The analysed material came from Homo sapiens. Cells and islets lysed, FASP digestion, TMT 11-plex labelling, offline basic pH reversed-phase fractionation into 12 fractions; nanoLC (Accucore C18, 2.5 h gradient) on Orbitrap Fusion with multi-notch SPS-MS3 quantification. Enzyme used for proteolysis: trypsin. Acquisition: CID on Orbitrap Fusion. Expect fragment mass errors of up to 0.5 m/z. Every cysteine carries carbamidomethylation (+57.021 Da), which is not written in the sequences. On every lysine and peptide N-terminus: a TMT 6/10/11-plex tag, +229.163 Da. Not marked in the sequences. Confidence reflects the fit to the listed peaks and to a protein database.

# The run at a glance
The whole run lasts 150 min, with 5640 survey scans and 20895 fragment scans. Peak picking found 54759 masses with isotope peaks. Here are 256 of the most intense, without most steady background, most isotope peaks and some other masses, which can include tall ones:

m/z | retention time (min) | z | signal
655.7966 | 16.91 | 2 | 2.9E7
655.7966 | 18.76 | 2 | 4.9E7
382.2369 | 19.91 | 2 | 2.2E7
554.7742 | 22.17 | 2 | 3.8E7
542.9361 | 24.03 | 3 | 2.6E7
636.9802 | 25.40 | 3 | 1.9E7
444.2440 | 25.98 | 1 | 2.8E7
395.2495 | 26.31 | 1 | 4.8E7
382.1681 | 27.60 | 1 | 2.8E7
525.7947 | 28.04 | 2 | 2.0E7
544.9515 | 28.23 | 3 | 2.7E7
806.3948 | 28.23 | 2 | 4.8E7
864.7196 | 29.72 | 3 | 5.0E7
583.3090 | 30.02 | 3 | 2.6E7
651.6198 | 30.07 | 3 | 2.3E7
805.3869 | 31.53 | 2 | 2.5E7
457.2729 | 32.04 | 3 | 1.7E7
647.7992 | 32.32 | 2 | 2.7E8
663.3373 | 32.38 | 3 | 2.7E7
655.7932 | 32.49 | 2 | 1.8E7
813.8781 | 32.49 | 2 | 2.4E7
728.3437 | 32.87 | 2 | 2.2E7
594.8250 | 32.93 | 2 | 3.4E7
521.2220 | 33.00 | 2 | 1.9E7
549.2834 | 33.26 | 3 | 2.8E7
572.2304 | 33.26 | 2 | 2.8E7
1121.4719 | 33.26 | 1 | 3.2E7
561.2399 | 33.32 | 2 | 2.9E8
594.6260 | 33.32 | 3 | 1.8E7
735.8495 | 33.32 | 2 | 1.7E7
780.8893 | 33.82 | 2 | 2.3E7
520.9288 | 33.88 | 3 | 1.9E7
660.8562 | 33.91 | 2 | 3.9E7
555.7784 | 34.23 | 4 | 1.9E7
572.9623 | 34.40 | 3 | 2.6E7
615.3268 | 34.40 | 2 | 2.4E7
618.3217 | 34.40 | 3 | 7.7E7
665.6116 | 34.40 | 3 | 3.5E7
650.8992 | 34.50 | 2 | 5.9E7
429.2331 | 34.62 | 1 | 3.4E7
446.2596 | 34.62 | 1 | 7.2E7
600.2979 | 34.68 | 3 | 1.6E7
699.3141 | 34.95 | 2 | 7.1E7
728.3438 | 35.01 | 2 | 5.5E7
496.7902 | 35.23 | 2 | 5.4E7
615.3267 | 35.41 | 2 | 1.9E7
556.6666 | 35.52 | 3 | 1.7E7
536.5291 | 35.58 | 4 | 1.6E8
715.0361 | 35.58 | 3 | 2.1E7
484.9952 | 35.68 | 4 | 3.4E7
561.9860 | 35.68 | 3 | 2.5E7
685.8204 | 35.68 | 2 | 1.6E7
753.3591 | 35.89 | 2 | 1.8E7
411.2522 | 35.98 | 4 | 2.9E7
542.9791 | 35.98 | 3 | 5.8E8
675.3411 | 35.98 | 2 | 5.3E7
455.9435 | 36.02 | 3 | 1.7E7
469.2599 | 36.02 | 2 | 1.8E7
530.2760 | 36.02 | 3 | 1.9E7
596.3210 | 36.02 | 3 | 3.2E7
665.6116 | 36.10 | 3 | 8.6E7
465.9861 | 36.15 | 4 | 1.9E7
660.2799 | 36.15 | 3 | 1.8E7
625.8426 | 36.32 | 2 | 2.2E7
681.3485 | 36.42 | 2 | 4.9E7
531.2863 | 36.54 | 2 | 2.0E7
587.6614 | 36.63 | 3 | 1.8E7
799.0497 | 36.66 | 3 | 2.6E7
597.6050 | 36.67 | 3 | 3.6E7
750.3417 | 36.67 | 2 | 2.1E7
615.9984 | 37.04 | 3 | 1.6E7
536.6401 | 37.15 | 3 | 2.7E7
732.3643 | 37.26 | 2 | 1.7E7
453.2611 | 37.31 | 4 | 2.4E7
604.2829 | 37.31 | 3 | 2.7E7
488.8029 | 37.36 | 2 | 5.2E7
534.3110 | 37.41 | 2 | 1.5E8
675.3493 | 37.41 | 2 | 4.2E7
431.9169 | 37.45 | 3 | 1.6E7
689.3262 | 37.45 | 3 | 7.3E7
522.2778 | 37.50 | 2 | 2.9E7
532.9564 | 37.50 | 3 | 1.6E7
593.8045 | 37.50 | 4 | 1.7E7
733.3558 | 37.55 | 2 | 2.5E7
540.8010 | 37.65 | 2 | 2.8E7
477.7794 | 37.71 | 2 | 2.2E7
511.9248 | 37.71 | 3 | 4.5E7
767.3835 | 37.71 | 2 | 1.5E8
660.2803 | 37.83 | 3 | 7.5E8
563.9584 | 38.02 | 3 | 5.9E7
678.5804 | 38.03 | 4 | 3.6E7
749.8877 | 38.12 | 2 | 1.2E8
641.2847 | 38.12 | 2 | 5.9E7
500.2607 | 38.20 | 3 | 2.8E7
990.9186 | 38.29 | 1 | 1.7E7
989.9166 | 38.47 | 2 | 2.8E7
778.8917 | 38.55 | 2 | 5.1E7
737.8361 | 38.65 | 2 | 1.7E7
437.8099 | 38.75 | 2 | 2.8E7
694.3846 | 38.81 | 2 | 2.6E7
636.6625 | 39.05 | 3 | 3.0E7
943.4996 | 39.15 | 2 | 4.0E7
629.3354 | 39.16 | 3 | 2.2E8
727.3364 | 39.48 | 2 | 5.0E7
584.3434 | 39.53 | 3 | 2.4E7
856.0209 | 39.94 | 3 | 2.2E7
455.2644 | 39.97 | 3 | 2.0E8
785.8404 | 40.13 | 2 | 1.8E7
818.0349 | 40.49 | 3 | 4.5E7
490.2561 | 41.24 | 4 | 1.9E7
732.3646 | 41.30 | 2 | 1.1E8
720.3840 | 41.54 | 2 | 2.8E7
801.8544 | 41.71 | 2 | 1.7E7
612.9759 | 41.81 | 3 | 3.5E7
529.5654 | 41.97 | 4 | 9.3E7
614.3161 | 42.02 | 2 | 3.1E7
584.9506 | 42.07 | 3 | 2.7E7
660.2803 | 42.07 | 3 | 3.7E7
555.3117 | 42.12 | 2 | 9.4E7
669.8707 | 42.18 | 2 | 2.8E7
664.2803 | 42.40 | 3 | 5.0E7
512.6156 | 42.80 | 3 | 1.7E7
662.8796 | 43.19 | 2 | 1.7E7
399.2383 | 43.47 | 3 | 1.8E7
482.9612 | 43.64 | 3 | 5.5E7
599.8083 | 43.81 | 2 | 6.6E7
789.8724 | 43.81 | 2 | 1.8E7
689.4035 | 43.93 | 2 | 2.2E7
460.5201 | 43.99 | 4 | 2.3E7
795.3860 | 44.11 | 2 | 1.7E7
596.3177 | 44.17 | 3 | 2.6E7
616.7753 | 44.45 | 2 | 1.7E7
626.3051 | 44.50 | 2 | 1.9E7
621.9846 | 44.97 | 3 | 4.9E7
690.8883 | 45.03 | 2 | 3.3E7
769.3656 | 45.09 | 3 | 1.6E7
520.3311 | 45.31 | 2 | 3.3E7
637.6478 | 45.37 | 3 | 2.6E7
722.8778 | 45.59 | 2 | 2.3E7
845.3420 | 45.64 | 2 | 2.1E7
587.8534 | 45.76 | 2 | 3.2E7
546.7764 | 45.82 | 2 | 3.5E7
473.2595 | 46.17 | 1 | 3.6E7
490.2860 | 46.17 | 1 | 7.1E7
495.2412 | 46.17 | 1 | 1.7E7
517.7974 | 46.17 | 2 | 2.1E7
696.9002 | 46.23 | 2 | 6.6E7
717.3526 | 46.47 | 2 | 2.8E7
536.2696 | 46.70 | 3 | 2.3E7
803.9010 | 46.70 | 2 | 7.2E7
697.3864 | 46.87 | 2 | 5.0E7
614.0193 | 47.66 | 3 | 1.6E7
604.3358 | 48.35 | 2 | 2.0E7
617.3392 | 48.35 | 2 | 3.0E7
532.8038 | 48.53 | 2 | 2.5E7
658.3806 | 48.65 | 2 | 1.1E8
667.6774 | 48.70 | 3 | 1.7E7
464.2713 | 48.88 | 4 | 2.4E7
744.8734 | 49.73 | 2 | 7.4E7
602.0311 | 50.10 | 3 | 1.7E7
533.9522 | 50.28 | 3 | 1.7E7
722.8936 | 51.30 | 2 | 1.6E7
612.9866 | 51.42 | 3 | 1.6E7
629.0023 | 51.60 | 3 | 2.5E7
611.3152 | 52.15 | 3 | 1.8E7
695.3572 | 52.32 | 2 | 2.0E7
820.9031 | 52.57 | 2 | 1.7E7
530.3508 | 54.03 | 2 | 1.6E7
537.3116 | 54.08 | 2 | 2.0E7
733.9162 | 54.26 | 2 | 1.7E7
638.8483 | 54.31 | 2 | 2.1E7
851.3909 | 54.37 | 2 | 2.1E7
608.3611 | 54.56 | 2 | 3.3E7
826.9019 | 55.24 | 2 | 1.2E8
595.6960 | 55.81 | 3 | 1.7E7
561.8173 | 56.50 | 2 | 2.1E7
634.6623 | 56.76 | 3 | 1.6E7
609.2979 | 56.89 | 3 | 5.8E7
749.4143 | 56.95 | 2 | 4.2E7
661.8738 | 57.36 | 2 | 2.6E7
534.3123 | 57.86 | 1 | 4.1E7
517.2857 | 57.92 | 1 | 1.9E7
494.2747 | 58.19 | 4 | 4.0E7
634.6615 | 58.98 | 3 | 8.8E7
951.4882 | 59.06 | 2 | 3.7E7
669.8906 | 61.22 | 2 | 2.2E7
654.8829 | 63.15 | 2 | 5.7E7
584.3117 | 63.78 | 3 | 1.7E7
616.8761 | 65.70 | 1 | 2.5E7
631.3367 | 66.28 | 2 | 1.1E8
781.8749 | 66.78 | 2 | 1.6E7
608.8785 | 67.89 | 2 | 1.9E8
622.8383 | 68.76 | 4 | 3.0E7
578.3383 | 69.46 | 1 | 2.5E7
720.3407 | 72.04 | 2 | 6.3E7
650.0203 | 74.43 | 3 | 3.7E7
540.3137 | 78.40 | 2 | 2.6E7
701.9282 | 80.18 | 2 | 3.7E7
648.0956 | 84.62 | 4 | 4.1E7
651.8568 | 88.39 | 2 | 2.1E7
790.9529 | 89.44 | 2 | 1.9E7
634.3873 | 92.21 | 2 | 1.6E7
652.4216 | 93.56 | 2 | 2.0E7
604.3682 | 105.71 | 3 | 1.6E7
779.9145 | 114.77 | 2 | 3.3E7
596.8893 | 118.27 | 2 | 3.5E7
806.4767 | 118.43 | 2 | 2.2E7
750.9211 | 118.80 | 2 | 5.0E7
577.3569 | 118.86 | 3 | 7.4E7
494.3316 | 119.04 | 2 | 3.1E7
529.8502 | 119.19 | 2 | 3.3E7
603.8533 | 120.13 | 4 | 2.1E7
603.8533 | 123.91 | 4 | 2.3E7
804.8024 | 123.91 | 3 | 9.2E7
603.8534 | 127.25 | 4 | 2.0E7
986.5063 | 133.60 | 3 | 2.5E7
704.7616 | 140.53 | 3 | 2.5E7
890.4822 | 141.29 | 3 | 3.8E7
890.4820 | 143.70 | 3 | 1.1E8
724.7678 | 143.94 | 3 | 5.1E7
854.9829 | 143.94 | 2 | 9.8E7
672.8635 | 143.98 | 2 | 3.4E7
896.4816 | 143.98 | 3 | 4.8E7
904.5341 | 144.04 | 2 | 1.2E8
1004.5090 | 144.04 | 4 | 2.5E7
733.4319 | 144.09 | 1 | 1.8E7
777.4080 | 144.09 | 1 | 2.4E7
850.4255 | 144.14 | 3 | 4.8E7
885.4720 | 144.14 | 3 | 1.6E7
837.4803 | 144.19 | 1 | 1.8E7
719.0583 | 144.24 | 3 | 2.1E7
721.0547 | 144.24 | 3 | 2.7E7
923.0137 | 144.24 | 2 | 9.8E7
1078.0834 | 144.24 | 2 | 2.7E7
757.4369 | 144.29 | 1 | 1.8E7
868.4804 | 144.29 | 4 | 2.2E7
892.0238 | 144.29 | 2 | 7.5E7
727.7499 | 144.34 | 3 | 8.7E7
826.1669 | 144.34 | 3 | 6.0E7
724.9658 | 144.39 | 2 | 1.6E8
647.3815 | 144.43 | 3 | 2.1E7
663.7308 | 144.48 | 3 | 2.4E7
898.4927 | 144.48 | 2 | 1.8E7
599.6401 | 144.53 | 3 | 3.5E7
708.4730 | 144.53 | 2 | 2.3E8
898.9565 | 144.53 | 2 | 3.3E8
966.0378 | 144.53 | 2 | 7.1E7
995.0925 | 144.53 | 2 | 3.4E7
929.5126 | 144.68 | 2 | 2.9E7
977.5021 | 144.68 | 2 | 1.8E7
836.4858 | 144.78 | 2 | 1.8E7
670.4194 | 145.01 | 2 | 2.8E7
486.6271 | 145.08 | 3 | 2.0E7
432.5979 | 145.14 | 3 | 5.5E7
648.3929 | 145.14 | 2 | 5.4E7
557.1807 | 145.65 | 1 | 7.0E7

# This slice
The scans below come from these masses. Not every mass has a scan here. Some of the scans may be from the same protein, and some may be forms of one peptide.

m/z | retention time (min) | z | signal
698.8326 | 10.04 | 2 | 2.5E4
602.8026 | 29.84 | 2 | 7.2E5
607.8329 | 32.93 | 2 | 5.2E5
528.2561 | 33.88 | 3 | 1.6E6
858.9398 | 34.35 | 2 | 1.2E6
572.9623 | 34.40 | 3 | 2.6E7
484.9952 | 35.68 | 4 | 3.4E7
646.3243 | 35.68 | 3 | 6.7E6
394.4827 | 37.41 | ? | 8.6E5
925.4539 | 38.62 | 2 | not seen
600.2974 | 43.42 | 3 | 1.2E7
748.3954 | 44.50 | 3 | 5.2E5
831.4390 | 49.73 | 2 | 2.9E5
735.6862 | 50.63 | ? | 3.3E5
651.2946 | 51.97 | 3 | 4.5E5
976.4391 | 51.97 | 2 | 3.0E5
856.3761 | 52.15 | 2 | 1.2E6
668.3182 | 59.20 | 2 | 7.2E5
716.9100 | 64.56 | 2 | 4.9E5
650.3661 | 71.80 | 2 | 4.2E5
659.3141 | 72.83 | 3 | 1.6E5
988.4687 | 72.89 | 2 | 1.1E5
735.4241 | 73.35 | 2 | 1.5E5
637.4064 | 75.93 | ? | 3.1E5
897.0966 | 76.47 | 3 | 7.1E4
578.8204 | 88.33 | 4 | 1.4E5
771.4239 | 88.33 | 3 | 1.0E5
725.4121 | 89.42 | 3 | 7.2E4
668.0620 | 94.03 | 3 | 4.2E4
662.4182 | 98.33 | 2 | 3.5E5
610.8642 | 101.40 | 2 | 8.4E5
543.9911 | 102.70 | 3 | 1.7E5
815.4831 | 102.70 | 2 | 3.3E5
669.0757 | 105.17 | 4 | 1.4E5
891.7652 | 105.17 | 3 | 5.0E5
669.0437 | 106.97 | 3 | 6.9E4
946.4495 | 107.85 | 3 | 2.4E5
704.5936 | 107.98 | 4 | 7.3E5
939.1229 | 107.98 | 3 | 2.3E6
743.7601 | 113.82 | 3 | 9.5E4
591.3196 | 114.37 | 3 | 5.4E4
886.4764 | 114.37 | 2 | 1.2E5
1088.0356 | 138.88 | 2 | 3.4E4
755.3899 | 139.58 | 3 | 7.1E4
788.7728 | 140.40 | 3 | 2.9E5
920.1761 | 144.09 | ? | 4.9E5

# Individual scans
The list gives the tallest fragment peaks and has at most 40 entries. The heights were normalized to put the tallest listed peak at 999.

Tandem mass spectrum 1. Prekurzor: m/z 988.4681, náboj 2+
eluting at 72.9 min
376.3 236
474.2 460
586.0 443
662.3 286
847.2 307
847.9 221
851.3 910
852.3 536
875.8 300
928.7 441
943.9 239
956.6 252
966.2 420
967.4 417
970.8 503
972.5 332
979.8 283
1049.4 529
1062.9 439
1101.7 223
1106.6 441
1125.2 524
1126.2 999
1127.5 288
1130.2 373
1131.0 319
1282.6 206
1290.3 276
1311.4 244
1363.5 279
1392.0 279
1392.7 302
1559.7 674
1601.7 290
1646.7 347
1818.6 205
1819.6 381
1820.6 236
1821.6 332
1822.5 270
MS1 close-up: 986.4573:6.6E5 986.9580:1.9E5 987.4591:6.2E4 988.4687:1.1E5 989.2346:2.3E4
Candidate sequences:
1) TSPTAYCDCWEK | 90%
From: E3 ubiquitin-protein ligase UBR5 (UBR5, O95071)
Fragment assignments:
mz,ion
376.3,y1+
851.3,y4+
852.3,y4+ 13C
966.2,y5+
1125.2,b8+
1126.2,y6+

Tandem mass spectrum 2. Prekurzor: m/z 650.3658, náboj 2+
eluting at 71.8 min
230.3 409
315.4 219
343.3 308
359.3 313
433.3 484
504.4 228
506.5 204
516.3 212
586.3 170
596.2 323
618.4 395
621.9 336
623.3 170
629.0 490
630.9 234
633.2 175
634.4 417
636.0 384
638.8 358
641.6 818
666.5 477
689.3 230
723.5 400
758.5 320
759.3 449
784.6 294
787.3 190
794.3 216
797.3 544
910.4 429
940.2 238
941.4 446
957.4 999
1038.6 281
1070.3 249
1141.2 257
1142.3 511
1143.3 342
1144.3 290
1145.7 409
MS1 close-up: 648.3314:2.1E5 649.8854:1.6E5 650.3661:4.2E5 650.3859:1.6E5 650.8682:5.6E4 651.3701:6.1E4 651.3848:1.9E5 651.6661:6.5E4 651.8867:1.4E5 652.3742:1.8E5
Candidate sequences:
1) IYQYIQSR | 99%
From: Dual specificity tyrosine-phosphorylation-regulated kinase 1B (DYRK1B, Q9Y463) (or a close relative)
Fragment assignments:
mz,ion
315.4,a1+
343.3,b1+
506.5,b2+
634.4,b3+
641.6,precursor-H2O++
666.5,y5+
794.3,y6+
797.3,b4+
910.4,b5+
957.4,y7+
1038.6,b6+

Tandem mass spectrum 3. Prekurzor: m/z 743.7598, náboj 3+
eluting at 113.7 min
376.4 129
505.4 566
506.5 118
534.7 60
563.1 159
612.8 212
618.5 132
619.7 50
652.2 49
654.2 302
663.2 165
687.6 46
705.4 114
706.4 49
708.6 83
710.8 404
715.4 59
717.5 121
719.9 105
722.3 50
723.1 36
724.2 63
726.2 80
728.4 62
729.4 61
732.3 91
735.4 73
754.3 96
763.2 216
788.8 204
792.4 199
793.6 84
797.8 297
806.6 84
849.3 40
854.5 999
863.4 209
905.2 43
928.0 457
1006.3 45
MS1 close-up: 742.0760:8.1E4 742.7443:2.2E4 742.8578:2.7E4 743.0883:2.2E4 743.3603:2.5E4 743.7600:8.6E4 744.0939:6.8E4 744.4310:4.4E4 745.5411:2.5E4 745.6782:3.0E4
Candidate sequences:
1) HIVVSCAAGVTISSIEK | 99%
From: Pyrroline-5-carboxylate reductase 1, mitochondrial (PYCR1, P32322)
Fragment assignments:
mz,ion
376.4,y1+
505.4,y2+
506.5,y2+ 13C
534.7,b8++
563.1,b9++
612.8,b10++
618.5,y3+
654.2,b11-H2O++
663.2,b11++
705.4,y4+
706.4,y4+ 13C
719.9,b12++
763.2,b13++
792.4,y5+
797.8,b14-H2O++
806.6,b14++
863.4,b15++
928.0,b16++

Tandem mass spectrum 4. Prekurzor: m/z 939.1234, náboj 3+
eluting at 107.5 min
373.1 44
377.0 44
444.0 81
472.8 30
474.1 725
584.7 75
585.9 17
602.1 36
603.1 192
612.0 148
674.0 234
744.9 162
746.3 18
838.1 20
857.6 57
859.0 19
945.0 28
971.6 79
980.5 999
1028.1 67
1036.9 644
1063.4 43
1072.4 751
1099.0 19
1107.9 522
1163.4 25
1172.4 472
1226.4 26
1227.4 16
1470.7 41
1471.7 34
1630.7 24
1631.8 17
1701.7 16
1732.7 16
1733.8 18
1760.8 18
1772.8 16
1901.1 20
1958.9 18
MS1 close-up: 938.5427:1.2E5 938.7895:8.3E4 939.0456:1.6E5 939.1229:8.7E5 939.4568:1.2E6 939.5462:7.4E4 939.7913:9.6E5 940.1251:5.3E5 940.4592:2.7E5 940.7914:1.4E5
Candidate sequences:
1) AAAPAPEEEMDECEQALAAEPK | 90%
From: Elongation factor 1-gamma (EEF1G, P26641)
Fragment assignments:
mz,ion
373.1,y5++
744.9,y5+
857.6,y6+
1036.9,b17++
1072.4,b18++
1107.9,b19++
1172.4,b20++
1470.7,b12+
1471.7,b12+ 13C
1630.7,b13+
1631.8,b13+ 13C
1958.9,b16+

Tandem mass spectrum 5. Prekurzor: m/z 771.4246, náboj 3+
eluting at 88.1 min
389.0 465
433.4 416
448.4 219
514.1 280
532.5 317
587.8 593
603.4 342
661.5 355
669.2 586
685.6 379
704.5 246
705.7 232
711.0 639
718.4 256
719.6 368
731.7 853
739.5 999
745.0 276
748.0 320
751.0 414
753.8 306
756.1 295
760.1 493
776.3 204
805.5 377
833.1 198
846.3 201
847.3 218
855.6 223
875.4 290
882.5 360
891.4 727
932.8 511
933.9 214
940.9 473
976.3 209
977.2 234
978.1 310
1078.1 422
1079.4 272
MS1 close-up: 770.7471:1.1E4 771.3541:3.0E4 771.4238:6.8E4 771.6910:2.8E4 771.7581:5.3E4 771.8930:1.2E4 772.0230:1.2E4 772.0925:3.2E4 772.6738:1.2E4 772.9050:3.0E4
Candidate sequences:
1) QRFDHIFYTGNTAVGK | 99%
From: Aldehyde dehydrogenase family 3 member A2 (ALDH3A2, P51648)
Fragment assignments:
mz,ion
389.0,b4++
433.4,y2+
514.1,b6++
532.5,y3+
603.4,y4+
661.5,b3+
669.2,b8++
704.5,y5+
719.6,b9++
748.0,b10++
855.6,b12++
940.9,b14++
978.1,y15++

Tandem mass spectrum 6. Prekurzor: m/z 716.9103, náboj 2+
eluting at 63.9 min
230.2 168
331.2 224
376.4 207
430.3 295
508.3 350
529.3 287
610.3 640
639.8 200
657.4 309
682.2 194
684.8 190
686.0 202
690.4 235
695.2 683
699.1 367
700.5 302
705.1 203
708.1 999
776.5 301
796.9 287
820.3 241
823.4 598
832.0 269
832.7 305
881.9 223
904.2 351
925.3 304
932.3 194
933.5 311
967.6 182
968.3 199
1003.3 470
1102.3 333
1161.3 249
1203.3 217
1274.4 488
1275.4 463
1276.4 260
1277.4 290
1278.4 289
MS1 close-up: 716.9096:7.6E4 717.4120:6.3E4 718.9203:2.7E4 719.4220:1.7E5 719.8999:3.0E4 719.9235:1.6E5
Candidate sequences:
1) TVVQYLNNPR | 99%
From: Low-density lipoprotein receptor-related protein 2 (LRP2, P98164)
Fragment assignments:
mz,ion
331.2,b1+
430.3,b2+
529.3,b3+
657.4,b4+
708.1,precursor-H2O++
776.5,y6+
820.3,b5+
904.2,y7+
933.5,b6+
1003.3,y8+
1102.3,y9+

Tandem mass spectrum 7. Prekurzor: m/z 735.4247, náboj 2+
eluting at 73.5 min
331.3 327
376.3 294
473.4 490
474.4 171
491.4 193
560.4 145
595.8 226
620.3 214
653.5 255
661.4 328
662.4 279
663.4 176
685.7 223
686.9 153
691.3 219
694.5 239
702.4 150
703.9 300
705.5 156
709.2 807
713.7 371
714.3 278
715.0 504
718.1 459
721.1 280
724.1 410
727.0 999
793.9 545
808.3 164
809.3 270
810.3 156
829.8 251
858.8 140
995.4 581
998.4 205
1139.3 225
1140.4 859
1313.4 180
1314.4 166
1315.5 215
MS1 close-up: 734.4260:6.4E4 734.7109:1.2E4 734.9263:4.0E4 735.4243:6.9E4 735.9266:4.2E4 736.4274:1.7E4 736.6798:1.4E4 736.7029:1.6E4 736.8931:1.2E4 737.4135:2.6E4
Candidate sequences:
1) TPAYFTSPK | 99%
From: Heparan sulfate glucosamine 3-O-sulfotransferase 1 (HS3ST1, O14792)
Fragment assignments:
mz,ion
331.3,b1+ or y4++
376.3,y1+
473.4,y2+
474.4,y2+ 13C
560.4,y3+
661.4,y4+
808.3,y5+
809.3,b5+
810.3,b5+ 13C

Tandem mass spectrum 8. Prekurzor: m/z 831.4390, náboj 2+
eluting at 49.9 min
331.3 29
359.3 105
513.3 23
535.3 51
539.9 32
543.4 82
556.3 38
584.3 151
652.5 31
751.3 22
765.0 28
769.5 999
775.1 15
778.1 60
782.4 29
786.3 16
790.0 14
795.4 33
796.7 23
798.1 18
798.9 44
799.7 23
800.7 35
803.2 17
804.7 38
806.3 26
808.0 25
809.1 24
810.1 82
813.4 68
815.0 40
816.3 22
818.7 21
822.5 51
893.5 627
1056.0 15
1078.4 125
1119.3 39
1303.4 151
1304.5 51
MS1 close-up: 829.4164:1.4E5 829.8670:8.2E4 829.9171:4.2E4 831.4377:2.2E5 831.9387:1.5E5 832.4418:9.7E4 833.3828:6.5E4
Candidate sequences:
1) EPGAPPDPETPAVR | 90%
From: Rho guanine nucleotide exchange factor 10 (ARHGEF10, O15013)
Fragment assignments:
mz,ion
331.3,a1+
359.3,b1+
513.3,b3+
539.9,y10++
543.4,y5+
556.3,a4+
584.3,b4+
652.5,y13++
751.3,y7-H2O+
769.5,y7+
822.5,precursor-H2O++
893.5,b7+
1078.4,y10+
1303.4,y13+
1304.5,y13+ 13C

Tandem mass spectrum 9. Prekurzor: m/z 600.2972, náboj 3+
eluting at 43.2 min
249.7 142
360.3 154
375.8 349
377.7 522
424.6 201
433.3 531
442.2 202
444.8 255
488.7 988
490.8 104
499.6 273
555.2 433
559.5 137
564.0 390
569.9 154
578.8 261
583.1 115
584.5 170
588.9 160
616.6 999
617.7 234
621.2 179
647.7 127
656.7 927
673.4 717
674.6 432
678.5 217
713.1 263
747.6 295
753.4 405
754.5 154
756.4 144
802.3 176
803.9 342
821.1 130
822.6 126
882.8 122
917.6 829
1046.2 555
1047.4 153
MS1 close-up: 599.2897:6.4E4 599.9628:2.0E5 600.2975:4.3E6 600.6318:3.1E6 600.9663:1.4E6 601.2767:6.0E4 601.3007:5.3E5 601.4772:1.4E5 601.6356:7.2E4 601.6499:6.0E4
Candidate sequences:
1) VDNDEN[Deamidated]EHQLSLR | 85%
From: Nucleophosmin (NPM1, P06748)
Fragment assignments:
mz,ion
488.7,y4+
499.6,y8++
564.0,y9++
616.6,y5+
617.7,y5+ 13C
621.2,y10++
656.7,b9++
673.4,b4+
678.5,y11++
713.1,b10++
747.6,b11-H2O++
753.4,y6+
754.5,y6+ 13C
756.4,b11++
882.8,y7+
917.6,b6+

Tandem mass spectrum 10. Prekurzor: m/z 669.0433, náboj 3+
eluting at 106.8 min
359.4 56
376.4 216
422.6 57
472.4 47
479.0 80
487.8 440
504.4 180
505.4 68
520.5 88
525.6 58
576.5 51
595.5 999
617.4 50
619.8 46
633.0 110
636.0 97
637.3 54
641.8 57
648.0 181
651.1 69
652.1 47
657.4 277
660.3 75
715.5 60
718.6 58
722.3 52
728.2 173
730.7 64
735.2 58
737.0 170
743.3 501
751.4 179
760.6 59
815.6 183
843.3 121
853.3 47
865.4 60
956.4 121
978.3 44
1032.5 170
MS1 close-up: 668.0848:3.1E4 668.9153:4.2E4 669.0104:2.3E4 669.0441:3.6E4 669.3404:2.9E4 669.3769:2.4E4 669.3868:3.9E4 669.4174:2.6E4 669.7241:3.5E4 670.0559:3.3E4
Candidate sequences:
1) QALSTLLCEQQQK | 99%
From: Solute carrier family 38 member 10 (SLC38A10, Q9HBR0)
Fragment assignments:
mz,ion
359.4,y1-NH3+
376.4,y1+
422.6,b6++
479.0,b7++
504.4,y2+
505.4,y2+ 13C
730.7,b5+
751.4,b11++
760.6,y4+
815.6,b12++ or y12-H2O++
1032.5,y6-NH3+

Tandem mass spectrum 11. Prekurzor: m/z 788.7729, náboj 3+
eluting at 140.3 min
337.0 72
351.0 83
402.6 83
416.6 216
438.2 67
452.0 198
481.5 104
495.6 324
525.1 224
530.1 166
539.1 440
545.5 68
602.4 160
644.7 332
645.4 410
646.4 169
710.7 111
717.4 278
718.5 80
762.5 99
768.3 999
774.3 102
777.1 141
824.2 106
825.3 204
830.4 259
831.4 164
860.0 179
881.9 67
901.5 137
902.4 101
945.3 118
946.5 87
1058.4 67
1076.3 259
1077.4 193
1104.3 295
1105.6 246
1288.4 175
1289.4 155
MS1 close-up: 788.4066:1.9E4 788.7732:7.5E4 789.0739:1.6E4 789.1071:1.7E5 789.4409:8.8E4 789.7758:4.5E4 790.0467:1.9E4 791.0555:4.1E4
Candidate sequences:
1) KIMASSPDMDLATVSALR | 99%
From: Pyrroline-5-carboxylate reductase 1, mitochondrial (PYCR1, P32322)
Fragment assignments:
mz,ion
351.0,b2++
416.6,b3++
452.0,b4++
495.6,b5++
539.1,y10++ or b6++
644.7,y12++ or b8++
710.7,b9++
717.4,y7+
718.5,y7+ 13C
768.3,b10++
830.4,y8+
860.0,b12++
901.5,b13-H2O++
945.3,y9+
946.5,y9+ 13C
1076.3,y10+ or b6+
1288.4,y12+ or b8+

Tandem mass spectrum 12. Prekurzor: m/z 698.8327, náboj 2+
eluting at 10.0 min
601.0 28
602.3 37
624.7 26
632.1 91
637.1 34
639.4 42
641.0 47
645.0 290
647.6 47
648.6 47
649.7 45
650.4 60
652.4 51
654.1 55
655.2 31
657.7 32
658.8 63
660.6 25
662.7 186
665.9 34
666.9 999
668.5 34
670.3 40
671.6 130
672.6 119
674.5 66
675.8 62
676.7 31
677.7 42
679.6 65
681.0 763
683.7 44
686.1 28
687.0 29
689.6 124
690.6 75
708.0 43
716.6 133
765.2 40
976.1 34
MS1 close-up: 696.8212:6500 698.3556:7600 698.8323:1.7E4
Candidate sequences:
1) TEGDSQEM[Oxidation]VR | 60%
From: Inhibitor of nuclear factor kappa-B kinase subunit beta (IKBKB, O14920), if the peptide is right
Fragment assignments:
mz,ion
632.1,b4+
689.6,precursor-H2O++

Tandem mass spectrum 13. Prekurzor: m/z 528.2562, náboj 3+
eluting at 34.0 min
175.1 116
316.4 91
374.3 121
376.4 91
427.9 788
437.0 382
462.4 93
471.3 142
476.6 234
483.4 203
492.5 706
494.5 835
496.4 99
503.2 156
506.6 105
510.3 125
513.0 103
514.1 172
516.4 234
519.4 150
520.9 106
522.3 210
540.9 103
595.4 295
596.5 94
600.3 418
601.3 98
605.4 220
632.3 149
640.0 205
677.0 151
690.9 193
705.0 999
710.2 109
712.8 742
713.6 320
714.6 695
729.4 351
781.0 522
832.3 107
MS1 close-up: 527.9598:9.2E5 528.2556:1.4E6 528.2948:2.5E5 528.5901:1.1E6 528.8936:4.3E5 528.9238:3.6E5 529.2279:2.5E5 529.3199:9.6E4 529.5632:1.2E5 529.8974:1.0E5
Candidate sequences:
1) QLEEAEEEAQR and a sodium ion in place of a proton (+21.982 Da), position not fixed by the fragments | 90%
From: Myosin-9 (MYH9, P35579)
Fragment assignments:
mz,ion
175.1,y1+
374.3,y3+
427.9,y7++
471.3,b2+
492.5,y8++
503.2,y4+
522.3,precursor-H2O+++
540.9,b7++
600.3,b3+
601.3,b3+ 13C
605.4,b8++
632.3,y5+
705.0,b10++
729.4,b4+

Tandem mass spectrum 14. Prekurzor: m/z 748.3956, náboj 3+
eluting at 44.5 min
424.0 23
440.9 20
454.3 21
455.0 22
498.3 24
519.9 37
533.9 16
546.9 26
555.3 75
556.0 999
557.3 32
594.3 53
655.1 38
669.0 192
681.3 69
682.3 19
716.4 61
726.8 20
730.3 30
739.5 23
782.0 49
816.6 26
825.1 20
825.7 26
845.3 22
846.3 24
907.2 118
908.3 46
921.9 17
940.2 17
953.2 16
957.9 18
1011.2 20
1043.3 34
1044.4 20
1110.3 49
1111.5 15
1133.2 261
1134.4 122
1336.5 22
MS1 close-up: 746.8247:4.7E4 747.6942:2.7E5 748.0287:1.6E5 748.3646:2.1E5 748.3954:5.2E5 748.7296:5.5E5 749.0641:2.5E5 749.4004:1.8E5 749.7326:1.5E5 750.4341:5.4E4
Candidate sequences:
1) KTGYSDPEPESPPAPGR | 90%
From: Lipase maturation factor 1 (LMF1, Q96S06)
Fragment assignments:
mz,ion
454.3,y9++
498.3,b5++
556.0,b6++
594.3,y6+
669.0,b8++
681.3,y7+
682.3,y7+ 13C
782.0,b10++
907.2,y9+
1110.3,b6+
1111.5,b6+ 13C
1133.2,y11+
1134.4,y11+ 13C
1336.5,b8+

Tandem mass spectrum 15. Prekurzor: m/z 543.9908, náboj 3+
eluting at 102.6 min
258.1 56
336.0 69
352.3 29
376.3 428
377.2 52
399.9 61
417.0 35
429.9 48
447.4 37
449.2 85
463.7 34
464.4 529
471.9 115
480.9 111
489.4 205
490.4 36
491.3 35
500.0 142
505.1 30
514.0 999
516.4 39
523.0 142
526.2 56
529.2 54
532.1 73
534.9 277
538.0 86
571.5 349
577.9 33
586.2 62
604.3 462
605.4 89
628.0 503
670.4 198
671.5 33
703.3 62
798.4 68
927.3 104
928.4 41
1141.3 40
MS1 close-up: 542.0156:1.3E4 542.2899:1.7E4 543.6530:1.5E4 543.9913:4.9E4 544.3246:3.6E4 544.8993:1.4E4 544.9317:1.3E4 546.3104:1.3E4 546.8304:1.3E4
Candidate sequences:
1) NNLVQEVDLK | 99%
From: Low-density lipoprotein receptor-related protein 2 (LRP2, P98164)
Fragment assignments:
mz,ion
352.3,y4++
376.3,y1+
377.2,y1+ 13C
399.9,b5++
417.0,y5++
464.4,b6++
471.9,y6-H2O++
480.9,y6++
489.4,y2+
490.4,y2+ 13C
514.0,b7++
538.0,precursor-H2O+++
571.5,b8++
577.9,y8-H2O++
604.3,y3+
605.4,y3+ 13C
628.0,b9++
670.4,b4+
671.5,b4+ 13C
798.4,b5+

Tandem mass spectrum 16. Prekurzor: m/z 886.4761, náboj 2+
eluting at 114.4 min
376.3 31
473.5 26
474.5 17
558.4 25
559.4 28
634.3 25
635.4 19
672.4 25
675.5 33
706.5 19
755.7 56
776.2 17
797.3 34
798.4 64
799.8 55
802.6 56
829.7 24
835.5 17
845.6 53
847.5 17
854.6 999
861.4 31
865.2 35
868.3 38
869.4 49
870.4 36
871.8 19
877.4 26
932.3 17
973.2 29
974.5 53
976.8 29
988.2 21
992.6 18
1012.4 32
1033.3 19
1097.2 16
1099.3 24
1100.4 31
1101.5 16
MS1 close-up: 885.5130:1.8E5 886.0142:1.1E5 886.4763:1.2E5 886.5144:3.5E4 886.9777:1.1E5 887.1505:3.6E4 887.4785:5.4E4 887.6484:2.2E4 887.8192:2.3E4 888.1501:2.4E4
Candidate sequences:
1) TSFQM[Oxidation]AGEWLK | 90%
From: Exportin-5 (XPO5, Q9HAV4)
Fragment assignments:
mz,ion
376.3,y1+
861.4,y5+

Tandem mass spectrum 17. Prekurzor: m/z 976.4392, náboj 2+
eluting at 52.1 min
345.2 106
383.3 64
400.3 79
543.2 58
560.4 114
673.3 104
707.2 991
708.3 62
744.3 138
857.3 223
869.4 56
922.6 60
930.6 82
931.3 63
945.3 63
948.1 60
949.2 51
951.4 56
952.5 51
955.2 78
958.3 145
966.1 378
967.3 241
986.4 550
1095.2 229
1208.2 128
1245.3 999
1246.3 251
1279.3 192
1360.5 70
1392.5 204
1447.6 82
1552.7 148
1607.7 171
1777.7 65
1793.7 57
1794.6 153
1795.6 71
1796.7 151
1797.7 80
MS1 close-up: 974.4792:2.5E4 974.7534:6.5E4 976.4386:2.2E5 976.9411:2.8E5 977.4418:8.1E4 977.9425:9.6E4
Candidate sequences:
1) DCSDGSDELALCPQR | 99%
From: Low-density lipoprotein receptor-related protein 2 (LRP2, P98164)
Fragment assignments:
mz,ion
345.2,b1+
383.3,y3-NH3+
400.3,y3+
543.2,y4-NH3+
560.4,y4+
673.3,y5+
707.2,b4+
708.3,b4+ 13C
744.3,y6+
857.3,y7+
948.1,b7-H2O+
966.1,b7+
986.4,y8+
1095.2,b8+
1208.2,b9+
1245.3,y11+
1246.3,y11+ 13C
1279.3,b10+
1360.5,y12+
1392.5,b11+
1447.6,y13+
1552.7,b12+
1607.7,y14+
1777.7,b14+

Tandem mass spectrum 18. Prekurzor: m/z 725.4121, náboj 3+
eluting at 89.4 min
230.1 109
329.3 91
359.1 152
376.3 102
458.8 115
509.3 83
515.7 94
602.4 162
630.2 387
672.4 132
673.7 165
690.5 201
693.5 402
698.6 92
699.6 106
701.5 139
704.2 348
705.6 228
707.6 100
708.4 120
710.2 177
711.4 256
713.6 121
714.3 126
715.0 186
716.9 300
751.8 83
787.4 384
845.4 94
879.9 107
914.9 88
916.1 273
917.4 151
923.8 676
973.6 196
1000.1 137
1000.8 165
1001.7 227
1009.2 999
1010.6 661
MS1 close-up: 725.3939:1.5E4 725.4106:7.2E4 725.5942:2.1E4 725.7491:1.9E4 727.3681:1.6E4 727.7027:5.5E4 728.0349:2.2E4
Candidate sequences:
1) VSGEANETQIAEALKR | 99%
From: Protein zyg-11 homolog B (ZYG11B, Q9C0D3)
Fragment assignments:
mz,ion
329.3,b1+
359.1,y4++
458.8,y6++ or b7++
509.3,b8++
602.4,b4+
630.2,y9++ or b10++
698.6,y4-H2O+
716.9,y4+
751.8,y11++
787.4,b6+
845.4,y5+
879.9,y14++
923.8,y15++
1000.8,b15++

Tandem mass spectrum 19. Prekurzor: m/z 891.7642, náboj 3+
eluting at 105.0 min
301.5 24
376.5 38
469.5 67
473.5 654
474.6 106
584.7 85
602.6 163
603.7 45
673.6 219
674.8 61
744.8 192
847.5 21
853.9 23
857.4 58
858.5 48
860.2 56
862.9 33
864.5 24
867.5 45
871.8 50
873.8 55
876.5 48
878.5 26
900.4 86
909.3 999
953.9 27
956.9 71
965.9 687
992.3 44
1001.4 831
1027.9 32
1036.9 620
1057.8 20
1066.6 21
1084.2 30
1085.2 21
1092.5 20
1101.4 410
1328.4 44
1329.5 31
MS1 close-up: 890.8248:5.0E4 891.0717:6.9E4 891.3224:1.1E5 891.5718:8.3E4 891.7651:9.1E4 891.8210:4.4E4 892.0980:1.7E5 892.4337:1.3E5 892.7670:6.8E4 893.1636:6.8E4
Compared with scan 4, the neutral mass is about 142.08 Da lighter. The peaks in common include scan 4's y5+. Shifted by that mass, divided by the ion's charge: scan 4's b17++ to 965.9 (b15++ here), b18++ to 1001.4 (b16++ here), b19++ to 1036.9 (b17++ here), b20++ to 1101.4 (b18++ here).
Candidate sequences:
1) APAPEEEMDECEQALAAEPK | 99%
From: Elongation factor 1-gamma (EEF1G, P26641)
Fragment assignments:
mz,ion
301.5,b1+
376.5,y1+
469.5,b3+
473.5,y2+
474.6,y2+ 13C
584.7,y3-H2O+ or y9-H2O++
602.6,y3+
603.7,y3+ 13C
673.6,y4+ or y10++
744.8,y5+
873.8,b13++
909.3,b14++
965.9,b15++
992.3,b16-H2O++
1001.4,b16++
1036.9,b17++
1066.6,b8-H2O+
1101.4,b18++

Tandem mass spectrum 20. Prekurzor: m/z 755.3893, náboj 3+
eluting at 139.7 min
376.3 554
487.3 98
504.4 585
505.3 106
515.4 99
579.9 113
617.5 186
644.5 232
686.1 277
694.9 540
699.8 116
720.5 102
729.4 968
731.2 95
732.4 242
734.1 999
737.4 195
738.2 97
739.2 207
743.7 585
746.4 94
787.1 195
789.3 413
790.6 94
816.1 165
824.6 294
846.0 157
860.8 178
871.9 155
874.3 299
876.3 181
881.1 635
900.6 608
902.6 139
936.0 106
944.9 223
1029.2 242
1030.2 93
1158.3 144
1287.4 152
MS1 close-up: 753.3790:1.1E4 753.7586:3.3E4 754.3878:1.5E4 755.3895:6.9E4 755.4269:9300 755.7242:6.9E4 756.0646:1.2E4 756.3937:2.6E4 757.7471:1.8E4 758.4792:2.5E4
Candidate sequences:
1) DIEEAIEEETSGDLQK | 99%
From: Annexin A13 (ANXA13, P27216)
Fragment assignments:
mz,ion
376.3,y1+
504.4,y2+
505.3,y2+ 13C
515.4,b7++
579.9,b8++
617.5,y3+
644.5,b9++
694.9,b10++
729.4,b11-H2O++
732.4,y4+
739.2,y11++
789.3,y5+
824.6,b13++
871.9,b14-H2O++
876.3,y6+
881.1,b14++
900.6,b6+
936.0,b15-H2O++
944.9,b15++
1158.3,b8+
1287.4,b9+

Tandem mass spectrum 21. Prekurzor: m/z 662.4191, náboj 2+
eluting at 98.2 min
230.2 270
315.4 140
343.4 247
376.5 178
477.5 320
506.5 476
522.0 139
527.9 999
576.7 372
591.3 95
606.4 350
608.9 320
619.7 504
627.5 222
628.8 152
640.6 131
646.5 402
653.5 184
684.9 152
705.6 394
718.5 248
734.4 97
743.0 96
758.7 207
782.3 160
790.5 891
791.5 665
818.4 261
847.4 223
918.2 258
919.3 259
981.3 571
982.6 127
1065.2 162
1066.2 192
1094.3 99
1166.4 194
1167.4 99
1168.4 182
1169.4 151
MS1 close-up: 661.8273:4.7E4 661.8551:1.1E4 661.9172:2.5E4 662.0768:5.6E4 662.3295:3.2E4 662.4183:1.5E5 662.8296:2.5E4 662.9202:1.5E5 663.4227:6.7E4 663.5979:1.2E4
Candidate sequences:
1) IYLVETK | 99%
From: Low-density lipoprotein receptor-related protein 2 (LRP2, P98164)
Fragment assignments:
mz,ion
315.4,a1+
343.4,b1+
376.5,y1+
477.5,y2+
506.5,b2+
591.3,a3+
606.4,y3+
619.7,b3+
653.5,precursor-H2O++
705.6,y4+
718.5,b4+
818.4,y5+
847.4,b5+
981.3,y6+

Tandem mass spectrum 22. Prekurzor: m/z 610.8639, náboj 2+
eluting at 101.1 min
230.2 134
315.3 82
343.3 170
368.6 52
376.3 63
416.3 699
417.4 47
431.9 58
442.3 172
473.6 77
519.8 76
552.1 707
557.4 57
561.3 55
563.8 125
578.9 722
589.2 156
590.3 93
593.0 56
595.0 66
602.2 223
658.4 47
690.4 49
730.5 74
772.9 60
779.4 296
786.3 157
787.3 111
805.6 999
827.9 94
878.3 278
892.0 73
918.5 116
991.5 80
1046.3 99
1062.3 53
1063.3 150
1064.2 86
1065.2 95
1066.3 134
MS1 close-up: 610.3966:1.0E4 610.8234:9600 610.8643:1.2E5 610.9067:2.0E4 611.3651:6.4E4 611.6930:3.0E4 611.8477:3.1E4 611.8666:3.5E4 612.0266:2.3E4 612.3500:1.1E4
Candidate sequences:
1) LVFTDLQR | 99%
From: One cut domain family member 2 (ONECUT2, O95948) (or a close relative)
Fragment assignments:
mz,ion
315.3,a1+
343.3,b1+
416.3,y3+
417.4,y3+ 13C
442.3,b2+
561.3,a3+
589.2,b3+
690.4,b4+
779.4,y6+
805.6,b5+
878.3,y7+
918.5,b6+

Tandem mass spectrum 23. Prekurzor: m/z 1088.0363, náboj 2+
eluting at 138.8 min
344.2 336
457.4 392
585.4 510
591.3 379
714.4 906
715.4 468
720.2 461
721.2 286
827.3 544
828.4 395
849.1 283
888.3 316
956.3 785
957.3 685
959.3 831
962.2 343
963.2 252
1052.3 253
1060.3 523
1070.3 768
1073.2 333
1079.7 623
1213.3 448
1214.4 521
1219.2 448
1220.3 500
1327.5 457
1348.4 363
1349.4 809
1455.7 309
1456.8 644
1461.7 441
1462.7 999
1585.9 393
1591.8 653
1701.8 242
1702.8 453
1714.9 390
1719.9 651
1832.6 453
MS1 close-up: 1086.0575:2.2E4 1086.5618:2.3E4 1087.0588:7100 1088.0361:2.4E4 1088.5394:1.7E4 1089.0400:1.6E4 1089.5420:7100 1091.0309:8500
Candidate sequences:
1) NIQELEEQLEEEESAR | 99%
From: Myosin-9 (MYH9, P35579)
Fragment assignments:
mz,ion
344.2,b1+
457.4,b2+
585.4,b3+
591.3,y5+
714.4,b4+
715.4,b4+ 13C
720.2,y6+
827.3,b5+
849.1,y7+
956.3,b6+
962.2,y8+
963.2,y8+ 13C
1213.3,b8+
1219.2,y10+
1348.4,y11+
1455.7,b10+
1461.7,y12+
1701.8,y14-NH3+

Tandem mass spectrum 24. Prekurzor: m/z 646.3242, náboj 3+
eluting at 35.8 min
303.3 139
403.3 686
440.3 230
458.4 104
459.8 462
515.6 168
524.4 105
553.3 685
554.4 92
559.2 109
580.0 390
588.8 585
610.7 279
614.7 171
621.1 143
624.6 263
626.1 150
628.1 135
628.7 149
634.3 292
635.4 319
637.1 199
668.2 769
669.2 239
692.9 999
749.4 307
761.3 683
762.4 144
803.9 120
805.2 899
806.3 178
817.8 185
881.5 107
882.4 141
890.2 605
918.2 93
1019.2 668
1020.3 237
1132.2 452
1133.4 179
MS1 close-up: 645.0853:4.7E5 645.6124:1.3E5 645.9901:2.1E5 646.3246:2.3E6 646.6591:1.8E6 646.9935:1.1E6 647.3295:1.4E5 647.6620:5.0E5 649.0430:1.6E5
Candidate sequences:
1) VETSDEEIHDLHQR | 99%
From: Epoxide hydrolase 1 (EPHX1, P07099)
Fragment assignments:
mz,ion
303.3,y2+
403.3,y6++
440.3,y3+ or b2-H2O+
458.4,b2+
459.8,y7++
524.4,y8++
553.3,y4+
554.4,y4+ 13C
559.2,b3+
588.8,y9++
626.1,b9-H2O++
628.1,b4-H2O+
635.4,b9++
637.1,y10-H2O++
668.2,y5+
669.2,y5+ 13C
692.9,b10++
749.4,b11++
761.3,b5+
762.4,b5+ 13C
805.2,y6+
806.3,y6+ 13C
817.8,b12++
890.2,b6+
918.2,y7+
1019.2,b7+
1020.3,b7+ 13C
1132.2,b8+
1133.4,b8+ 13C

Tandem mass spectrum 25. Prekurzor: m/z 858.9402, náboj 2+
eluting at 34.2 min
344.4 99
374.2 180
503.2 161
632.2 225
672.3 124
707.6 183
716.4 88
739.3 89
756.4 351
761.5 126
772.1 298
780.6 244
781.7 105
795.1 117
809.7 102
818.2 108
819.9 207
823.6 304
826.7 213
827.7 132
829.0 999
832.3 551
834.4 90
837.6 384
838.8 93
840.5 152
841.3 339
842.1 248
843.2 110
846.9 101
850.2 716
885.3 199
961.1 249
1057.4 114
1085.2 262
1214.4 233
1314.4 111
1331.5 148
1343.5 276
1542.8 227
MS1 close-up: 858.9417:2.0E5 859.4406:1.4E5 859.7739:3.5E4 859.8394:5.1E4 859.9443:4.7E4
Compared with scan 13, the neutral mass is about 134.12 Da heavier. Shared peaks include that scan's y3+, y4+ and y5+. Shifted by that mass, divided by the ion's charge: that scan's b8++ to 672.3 (b9++ here), b10++ to 772.1 (b11++ here).
Candidate sequences:
1) RQLEEAEEEAQR | 99%
From: Myosin-9 (MYH9, P35579)
Fragment assignments:
mz,ion
374.2,y3+
503.2,y4+
632.2,y5+
672.3,b9++
739.3,b4-NH3+
756.4,b4+
772.1,b11++
832.3,y7+
850.2,precursor-H2O++
885.3,b5+
961.1,y8+
1214.4,b8+
1331.5,y11+
1343.5,b9+
1542.8,b11+

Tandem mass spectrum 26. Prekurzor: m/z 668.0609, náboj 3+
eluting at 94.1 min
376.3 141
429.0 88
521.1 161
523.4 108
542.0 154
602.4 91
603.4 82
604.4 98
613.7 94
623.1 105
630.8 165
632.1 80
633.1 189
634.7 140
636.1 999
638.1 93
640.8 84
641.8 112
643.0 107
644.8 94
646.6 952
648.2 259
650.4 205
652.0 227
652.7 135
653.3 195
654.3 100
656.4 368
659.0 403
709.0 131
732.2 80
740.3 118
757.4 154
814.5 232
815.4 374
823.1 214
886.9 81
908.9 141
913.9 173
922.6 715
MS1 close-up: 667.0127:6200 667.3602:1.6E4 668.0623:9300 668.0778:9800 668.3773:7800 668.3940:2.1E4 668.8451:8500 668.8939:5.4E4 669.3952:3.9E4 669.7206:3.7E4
Candidate sequences:
1) QVEILNRYPHFK | 99%
From: Epoxide hydrolase 1 (EPHX1, P07099)
Fragment assignments:
mz,ion
376.3,y1+
523.4,y2+
542.0,b7++
652.7,y8++
709.0,y9++
732.2,b10-NH3++
740.3,b10++ or y4-NH3+
757.4,y4+
823.1,y11++

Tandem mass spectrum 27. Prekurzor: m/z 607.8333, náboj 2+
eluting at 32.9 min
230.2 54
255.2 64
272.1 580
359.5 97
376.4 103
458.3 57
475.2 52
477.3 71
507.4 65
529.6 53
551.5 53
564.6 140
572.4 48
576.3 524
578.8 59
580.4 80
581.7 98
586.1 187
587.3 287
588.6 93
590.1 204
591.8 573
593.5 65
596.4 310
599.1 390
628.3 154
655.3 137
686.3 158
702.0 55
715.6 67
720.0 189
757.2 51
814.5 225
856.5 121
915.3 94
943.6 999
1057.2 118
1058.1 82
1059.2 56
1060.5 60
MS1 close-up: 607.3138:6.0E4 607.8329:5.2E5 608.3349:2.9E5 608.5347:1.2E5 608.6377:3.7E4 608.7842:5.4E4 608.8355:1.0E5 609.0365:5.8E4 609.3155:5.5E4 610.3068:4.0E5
Candidate sequences:
1) EVEVQEPR | 99%
From: Protein mab-21-like 2 (MAB21L2, Q9Y586) (or a close relative)
Fragment assignments:
mz,ion
255.2,y2-NH3+
272.1,y2+
458.3,b2+
587.3,b3+
599.1,precursor-H2O++
628.3,y5+
686.3,b4+
814.5,b5+
856.5,y7+
943.6,b6+

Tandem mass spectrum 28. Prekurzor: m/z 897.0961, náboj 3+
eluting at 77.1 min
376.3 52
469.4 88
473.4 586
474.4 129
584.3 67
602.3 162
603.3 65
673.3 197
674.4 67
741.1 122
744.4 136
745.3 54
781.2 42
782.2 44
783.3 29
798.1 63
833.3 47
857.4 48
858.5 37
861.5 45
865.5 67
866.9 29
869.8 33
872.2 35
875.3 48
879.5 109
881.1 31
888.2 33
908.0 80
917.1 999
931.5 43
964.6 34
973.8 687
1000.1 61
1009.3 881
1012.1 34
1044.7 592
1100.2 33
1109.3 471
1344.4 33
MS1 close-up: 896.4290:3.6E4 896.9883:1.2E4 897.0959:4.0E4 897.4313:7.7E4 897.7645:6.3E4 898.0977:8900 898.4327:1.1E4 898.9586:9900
Against scan 19, this peptide measures about 16.00 Da heavier. Recurring here: scan 19's b3+, y1+, y2+, y3+ and y5+. Moved by the same mass, divided by the ion's charge: that scan's b14++ to 917.1, b15++ to 973.8, b16++ to 1009.3, b17++ to 1044.7, b18++ to 1109.3.
Candidate sequences:
1) APAPEEEM[Oxidation]DECEQALAAEPK | 70%
2) APAP[Oxidation]EEEMDECEQALAAEPK | 20%
The doubt is over which residue is modified.
From: Elongation factor 1-gamma (EEF1G, P26641)
Fragment assignments under the best match:
mz,ion
376.3,y1+
469.4,b3+
473.4,y2+
474.4,y2+ 13C
584.3,y3-H2O+
602.3,y3+
603.3,y3+ 13C
673.3,y4+ or y10++
744.4,y5+
745.3,y5+ 13C
857.4,y6+
908.0,b14-H2O++
917.1,b14++
964.6,b15-H2O++
973.8,b15++
1000.1,b16-H2O++
1009.3,b16++
1044.7,b17++
1109.3,b18++
1344.4,b10+

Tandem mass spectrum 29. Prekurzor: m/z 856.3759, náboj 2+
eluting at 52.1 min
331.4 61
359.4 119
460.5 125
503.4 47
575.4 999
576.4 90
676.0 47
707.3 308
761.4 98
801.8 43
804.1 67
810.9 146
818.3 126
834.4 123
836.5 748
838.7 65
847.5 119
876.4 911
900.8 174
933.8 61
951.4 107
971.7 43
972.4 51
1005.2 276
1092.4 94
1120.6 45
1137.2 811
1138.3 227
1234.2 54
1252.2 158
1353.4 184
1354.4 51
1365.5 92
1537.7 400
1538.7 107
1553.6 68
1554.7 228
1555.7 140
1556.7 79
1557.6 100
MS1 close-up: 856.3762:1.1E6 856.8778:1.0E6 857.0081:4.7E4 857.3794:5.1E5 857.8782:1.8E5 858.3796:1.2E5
Candidate sequences:
1) ETDWDESCLGDR | 99%
From: Protein mab-21-like 2 (MAB21L2, Q9Y586)
Fragment assignments:
mz,ion
331.4,a1+
359.4,b1+
460.5,y4+ or b2+
575.4,b3+
576.4,b3+ 13C
707.3,y6+
761.4,b4+
818.3,y7-H2O+
836.5,y7+
847.5,precursor-H2O++
876.4,b5+
951.4,y8+
1005.2,b6+
1092.4,b7+
1120.6,y9-NH3+
1137.2,y9+
1138.3,y9+ 13C
1252.2,y10+ or b8+
1353.4,y11+
1354.4,y11+ 13C
1365.5,b9+
1537.7,b11+
1538.7,b11+ 13C

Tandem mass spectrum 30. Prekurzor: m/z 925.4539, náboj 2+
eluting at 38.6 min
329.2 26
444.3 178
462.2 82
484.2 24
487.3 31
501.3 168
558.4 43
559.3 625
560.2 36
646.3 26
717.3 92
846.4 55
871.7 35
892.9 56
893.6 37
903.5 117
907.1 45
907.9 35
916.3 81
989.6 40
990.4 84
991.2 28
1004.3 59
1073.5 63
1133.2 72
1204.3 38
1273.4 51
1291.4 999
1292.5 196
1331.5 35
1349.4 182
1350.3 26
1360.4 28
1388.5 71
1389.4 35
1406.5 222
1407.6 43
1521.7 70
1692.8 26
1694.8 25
Candidate sequences: not identified

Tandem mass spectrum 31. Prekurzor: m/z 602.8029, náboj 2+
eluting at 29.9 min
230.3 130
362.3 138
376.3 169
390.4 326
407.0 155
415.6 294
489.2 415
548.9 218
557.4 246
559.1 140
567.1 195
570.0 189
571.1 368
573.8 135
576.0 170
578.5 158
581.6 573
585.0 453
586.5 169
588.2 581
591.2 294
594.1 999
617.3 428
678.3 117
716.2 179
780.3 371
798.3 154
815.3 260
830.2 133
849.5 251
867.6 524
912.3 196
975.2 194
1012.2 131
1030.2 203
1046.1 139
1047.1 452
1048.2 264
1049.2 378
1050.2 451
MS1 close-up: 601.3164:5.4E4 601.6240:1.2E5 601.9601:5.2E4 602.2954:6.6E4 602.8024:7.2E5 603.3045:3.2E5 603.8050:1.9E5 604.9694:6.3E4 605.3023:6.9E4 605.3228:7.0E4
Candidate sequences:
1) CVQYSYR | 99%
From: Low-density lipoprotein receptor-related protein 2 (LRP2, P98164)
Fragment assignments:
mz,ion
362.3,a1+
390.4,b1+
489.2,b2+
588.2,y4+
594.1,precursor-H2O++
617.3,b3+
716.2,y5+
780.3,b4+
798.3,y6-NH3+
815.3,y6+
867.6,b5+
1030.2,b6+

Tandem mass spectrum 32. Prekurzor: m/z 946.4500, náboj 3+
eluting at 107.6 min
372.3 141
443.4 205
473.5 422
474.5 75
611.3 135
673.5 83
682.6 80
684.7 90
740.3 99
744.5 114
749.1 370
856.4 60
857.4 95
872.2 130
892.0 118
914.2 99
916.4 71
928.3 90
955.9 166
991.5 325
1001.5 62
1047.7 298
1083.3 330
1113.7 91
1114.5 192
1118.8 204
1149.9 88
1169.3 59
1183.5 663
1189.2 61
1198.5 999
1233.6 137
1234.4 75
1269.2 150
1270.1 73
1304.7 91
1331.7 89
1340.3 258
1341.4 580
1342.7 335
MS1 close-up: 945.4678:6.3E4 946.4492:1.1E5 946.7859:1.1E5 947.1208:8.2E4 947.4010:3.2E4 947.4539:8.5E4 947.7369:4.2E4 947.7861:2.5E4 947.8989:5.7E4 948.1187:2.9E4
Compared with scan 4, the neutral mass is about 21.98 Da heavier. Shared peaks include scan 4's y5+ and y6+. Shifted by that mass, divided by the ion's charge: scan 4's b17++ to 1047.7, b18++ to 1083.3, b19++ to 1118.8, b20++ to 1183.5.
Candidate sequences:
1) AAAPAPEEEMDECEQALAAEPK with a sodium ion in place of a proton (+21.982 Da) (unlocalised) | 90%
From: Elongation factor 1-gamma (EEF1G, P26641)
Fragment assignments:
mz,ion
372.3,b2+
443.4,b3+
473.5,y2+
474.5,y2+ 13C
611.3,b5+
673.5,y4+
744.5,y5+
749.1,y11++
857.4,y6+
872.2,y13++
1047.7,b17++
1083.3,b18++
1118.8,b19++
1149.9,y18++
1183.5,b20++
1189.2,y19-H2O++
1198.5,y19++
1233.6,y20++
1269.2,y21++

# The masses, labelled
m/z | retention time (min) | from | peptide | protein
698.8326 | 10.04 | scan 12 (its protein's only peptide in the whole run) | TEGDSQEM[Oxidation]VR (uncertain) | IKBKB, if the peptide is right (rests on one peptide)
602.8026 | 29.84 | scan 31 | CVQYSYR | LRP2
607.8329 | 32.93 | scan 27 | EVEVQEPR | MAB21L2 (or a close relative)
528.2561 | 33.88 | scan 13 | QLEEAEEEAQR with a sodium ion in place of a proton (+21.982 Da) (unlocalised) | MYH9
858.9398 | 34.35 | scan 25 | RQLEEAEEEAQR | MYH9
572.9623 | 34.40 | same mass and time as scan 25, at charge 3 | RQLEEAEEEAQR | MYH9
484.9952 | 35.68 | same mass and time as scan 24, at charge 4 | VETSDEEIHDLHQR | EPHX1
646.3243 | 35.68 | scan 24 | VETSDEEIHDLHQR | EPHX1
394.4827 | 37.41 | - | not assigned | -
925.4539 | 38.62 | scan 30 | not assigned | -
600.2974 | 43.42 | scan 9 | VDNDEN[Deamidated]EHQLSLR | NPM1
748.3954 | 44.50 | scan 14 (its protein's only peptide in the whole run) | KTGYSDPEPESPPAPGR | LMF1 (rests on one peptide)
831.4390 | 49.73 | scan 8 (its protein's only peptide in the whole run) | EPGAPPDPETPAVR | ARHGEF10 (rests on one peptide)
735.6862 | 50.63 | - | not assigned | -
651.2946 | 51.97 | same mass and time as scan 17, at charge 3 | DCSDGSDELALCPQR | LRP2
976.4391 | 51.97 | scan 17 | DCSDGSDELALCPQR | LRP2
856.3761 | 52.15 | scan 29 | ETDWDESCLGDR | MAB21L2
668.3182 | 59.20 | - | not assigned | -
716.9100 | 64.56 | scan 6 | TVVQYLNNPR | LRP2
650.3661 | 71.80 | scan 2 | IYQYIQSR | DYRK1B (or a close relative)
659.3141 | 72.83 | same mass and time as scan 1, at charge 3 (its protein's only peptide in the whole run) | TSPTAYCDCWEK | UBR5 (rests on one peptide)
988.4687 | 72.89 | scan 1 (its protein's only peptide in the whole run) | TSPTAYCDCWEK | UBR5 (rests on one peptide)
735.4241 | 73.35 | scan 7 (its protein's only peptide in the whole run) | TPAYFTSPK | HS3ST1 (rests on one peptide)
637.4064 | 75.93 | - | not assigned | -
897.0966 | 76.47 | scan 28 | APAPEEEM[Oxidation]DECEQALAAEPK (site uncertain) | EEF1G
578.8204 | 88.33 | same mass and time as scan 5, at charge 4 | QRFDHIFYTGNTAVGK | ALDH3A2
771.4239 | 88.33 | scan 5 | QRFDHIFYTGNTAVGK | ALDH3A2
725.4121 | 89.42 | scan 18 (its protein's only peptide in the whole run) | VSGEANETQIAEALKR | ZYG11B (rests on one peptide)
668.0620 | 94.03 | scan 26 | QVEILNRYPHFK | EPHX1
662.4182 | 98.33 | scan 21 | IYLVETK | LRP2
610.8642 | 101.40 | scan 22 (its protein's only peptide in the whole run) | LVFTDLQR | ONECUT2 (or a close relative) (rests on one peptide)
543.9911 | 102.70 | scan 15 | NNLVQEVDLK | LRP2
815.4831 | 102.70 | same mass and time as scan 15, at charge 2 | NNLVQEVDLK | LRP2
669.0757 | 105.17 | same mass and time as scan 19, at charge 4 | APAPEEEMDECEQALAAEPK | EEF1G
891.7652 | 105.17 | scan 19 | APAPEEEMDECEQALAAEPK | EEF1G
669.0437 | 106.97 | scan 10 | QALSTLLCEQQQK | SLC38A10
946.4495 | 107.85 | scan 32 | AAAPAPEEEMDECEQALAAEPK with a sodium ion in place of a proton (+21.982 Da); the site is not settled | EEF1G
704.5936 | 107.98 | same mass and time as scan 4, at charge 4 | AAAPAPEEEMDECEQALAAEPK | EEF1G
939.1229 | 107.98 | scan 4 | AAAPAPEEEMDECEQALAAEPK | EEF1G
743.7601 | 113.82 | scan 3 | HIVVSCAAGVTISSIEK | PYCR1
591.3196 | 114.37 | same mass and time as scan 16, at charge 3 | TSFQM[Oxidation]AGEWLK | XPO5
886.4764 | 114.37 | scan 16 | TSFQM[Oxidation]AGEWLK | XPO5
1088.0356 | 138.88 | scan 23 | NIQELEEQLEEEESAR | MYH9
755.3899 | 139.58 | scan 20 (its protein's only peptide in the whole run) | DIEEAIEEETSGDLQK | ANXA13 (rests on one peptide)
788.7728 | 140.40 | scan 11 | KIMASSPDMDLATVSALR | PYCR1
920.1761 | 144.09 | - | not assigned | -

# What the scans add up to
- Scans 3 and 11: 2 peptides of Pyrroline-5-carboxylate reductase 1, mitochondrial (PYCR1, P32322). These scans cover residues 29-46 and 90-106 of its 319 residues.
- Scans 4, 19, 28 and 32: 2 peptides of Elongation factor 1-gamma (EEF1G, P26641). These scans cover residues 254-275 of its 437 residues.
- Scans 6, 15, 17, 21 and 31: 5 peptides of Low-density lipoprotein receptor-related protein 2 (LRP2, P98164). These scans cover residues 481-487, 820-829, 2753-2759, 3537-3551 and 4128-4137 of its 4655 residues.
- Scans 13, 23 and 25: 3 peptides of Myosin-9 (MYH9, P35579). These scans cover residues 944-959 and 1877-1888 of its 1960 residues.
- Scans 24 and 26: 2 peptides of Epoxide hydrolase 1 (EPHX1, P07099). These scans cover residues 53-66 and 106-117 of its 455 residues.
- Scans 27 and 29: 2 peptides of Protein mab-21-like 2 (MAB21L2, Q9Y586). These scans cover residues 44-51 and 288-299 of its 359 residues. 1 of the peptides could also come from a close relative.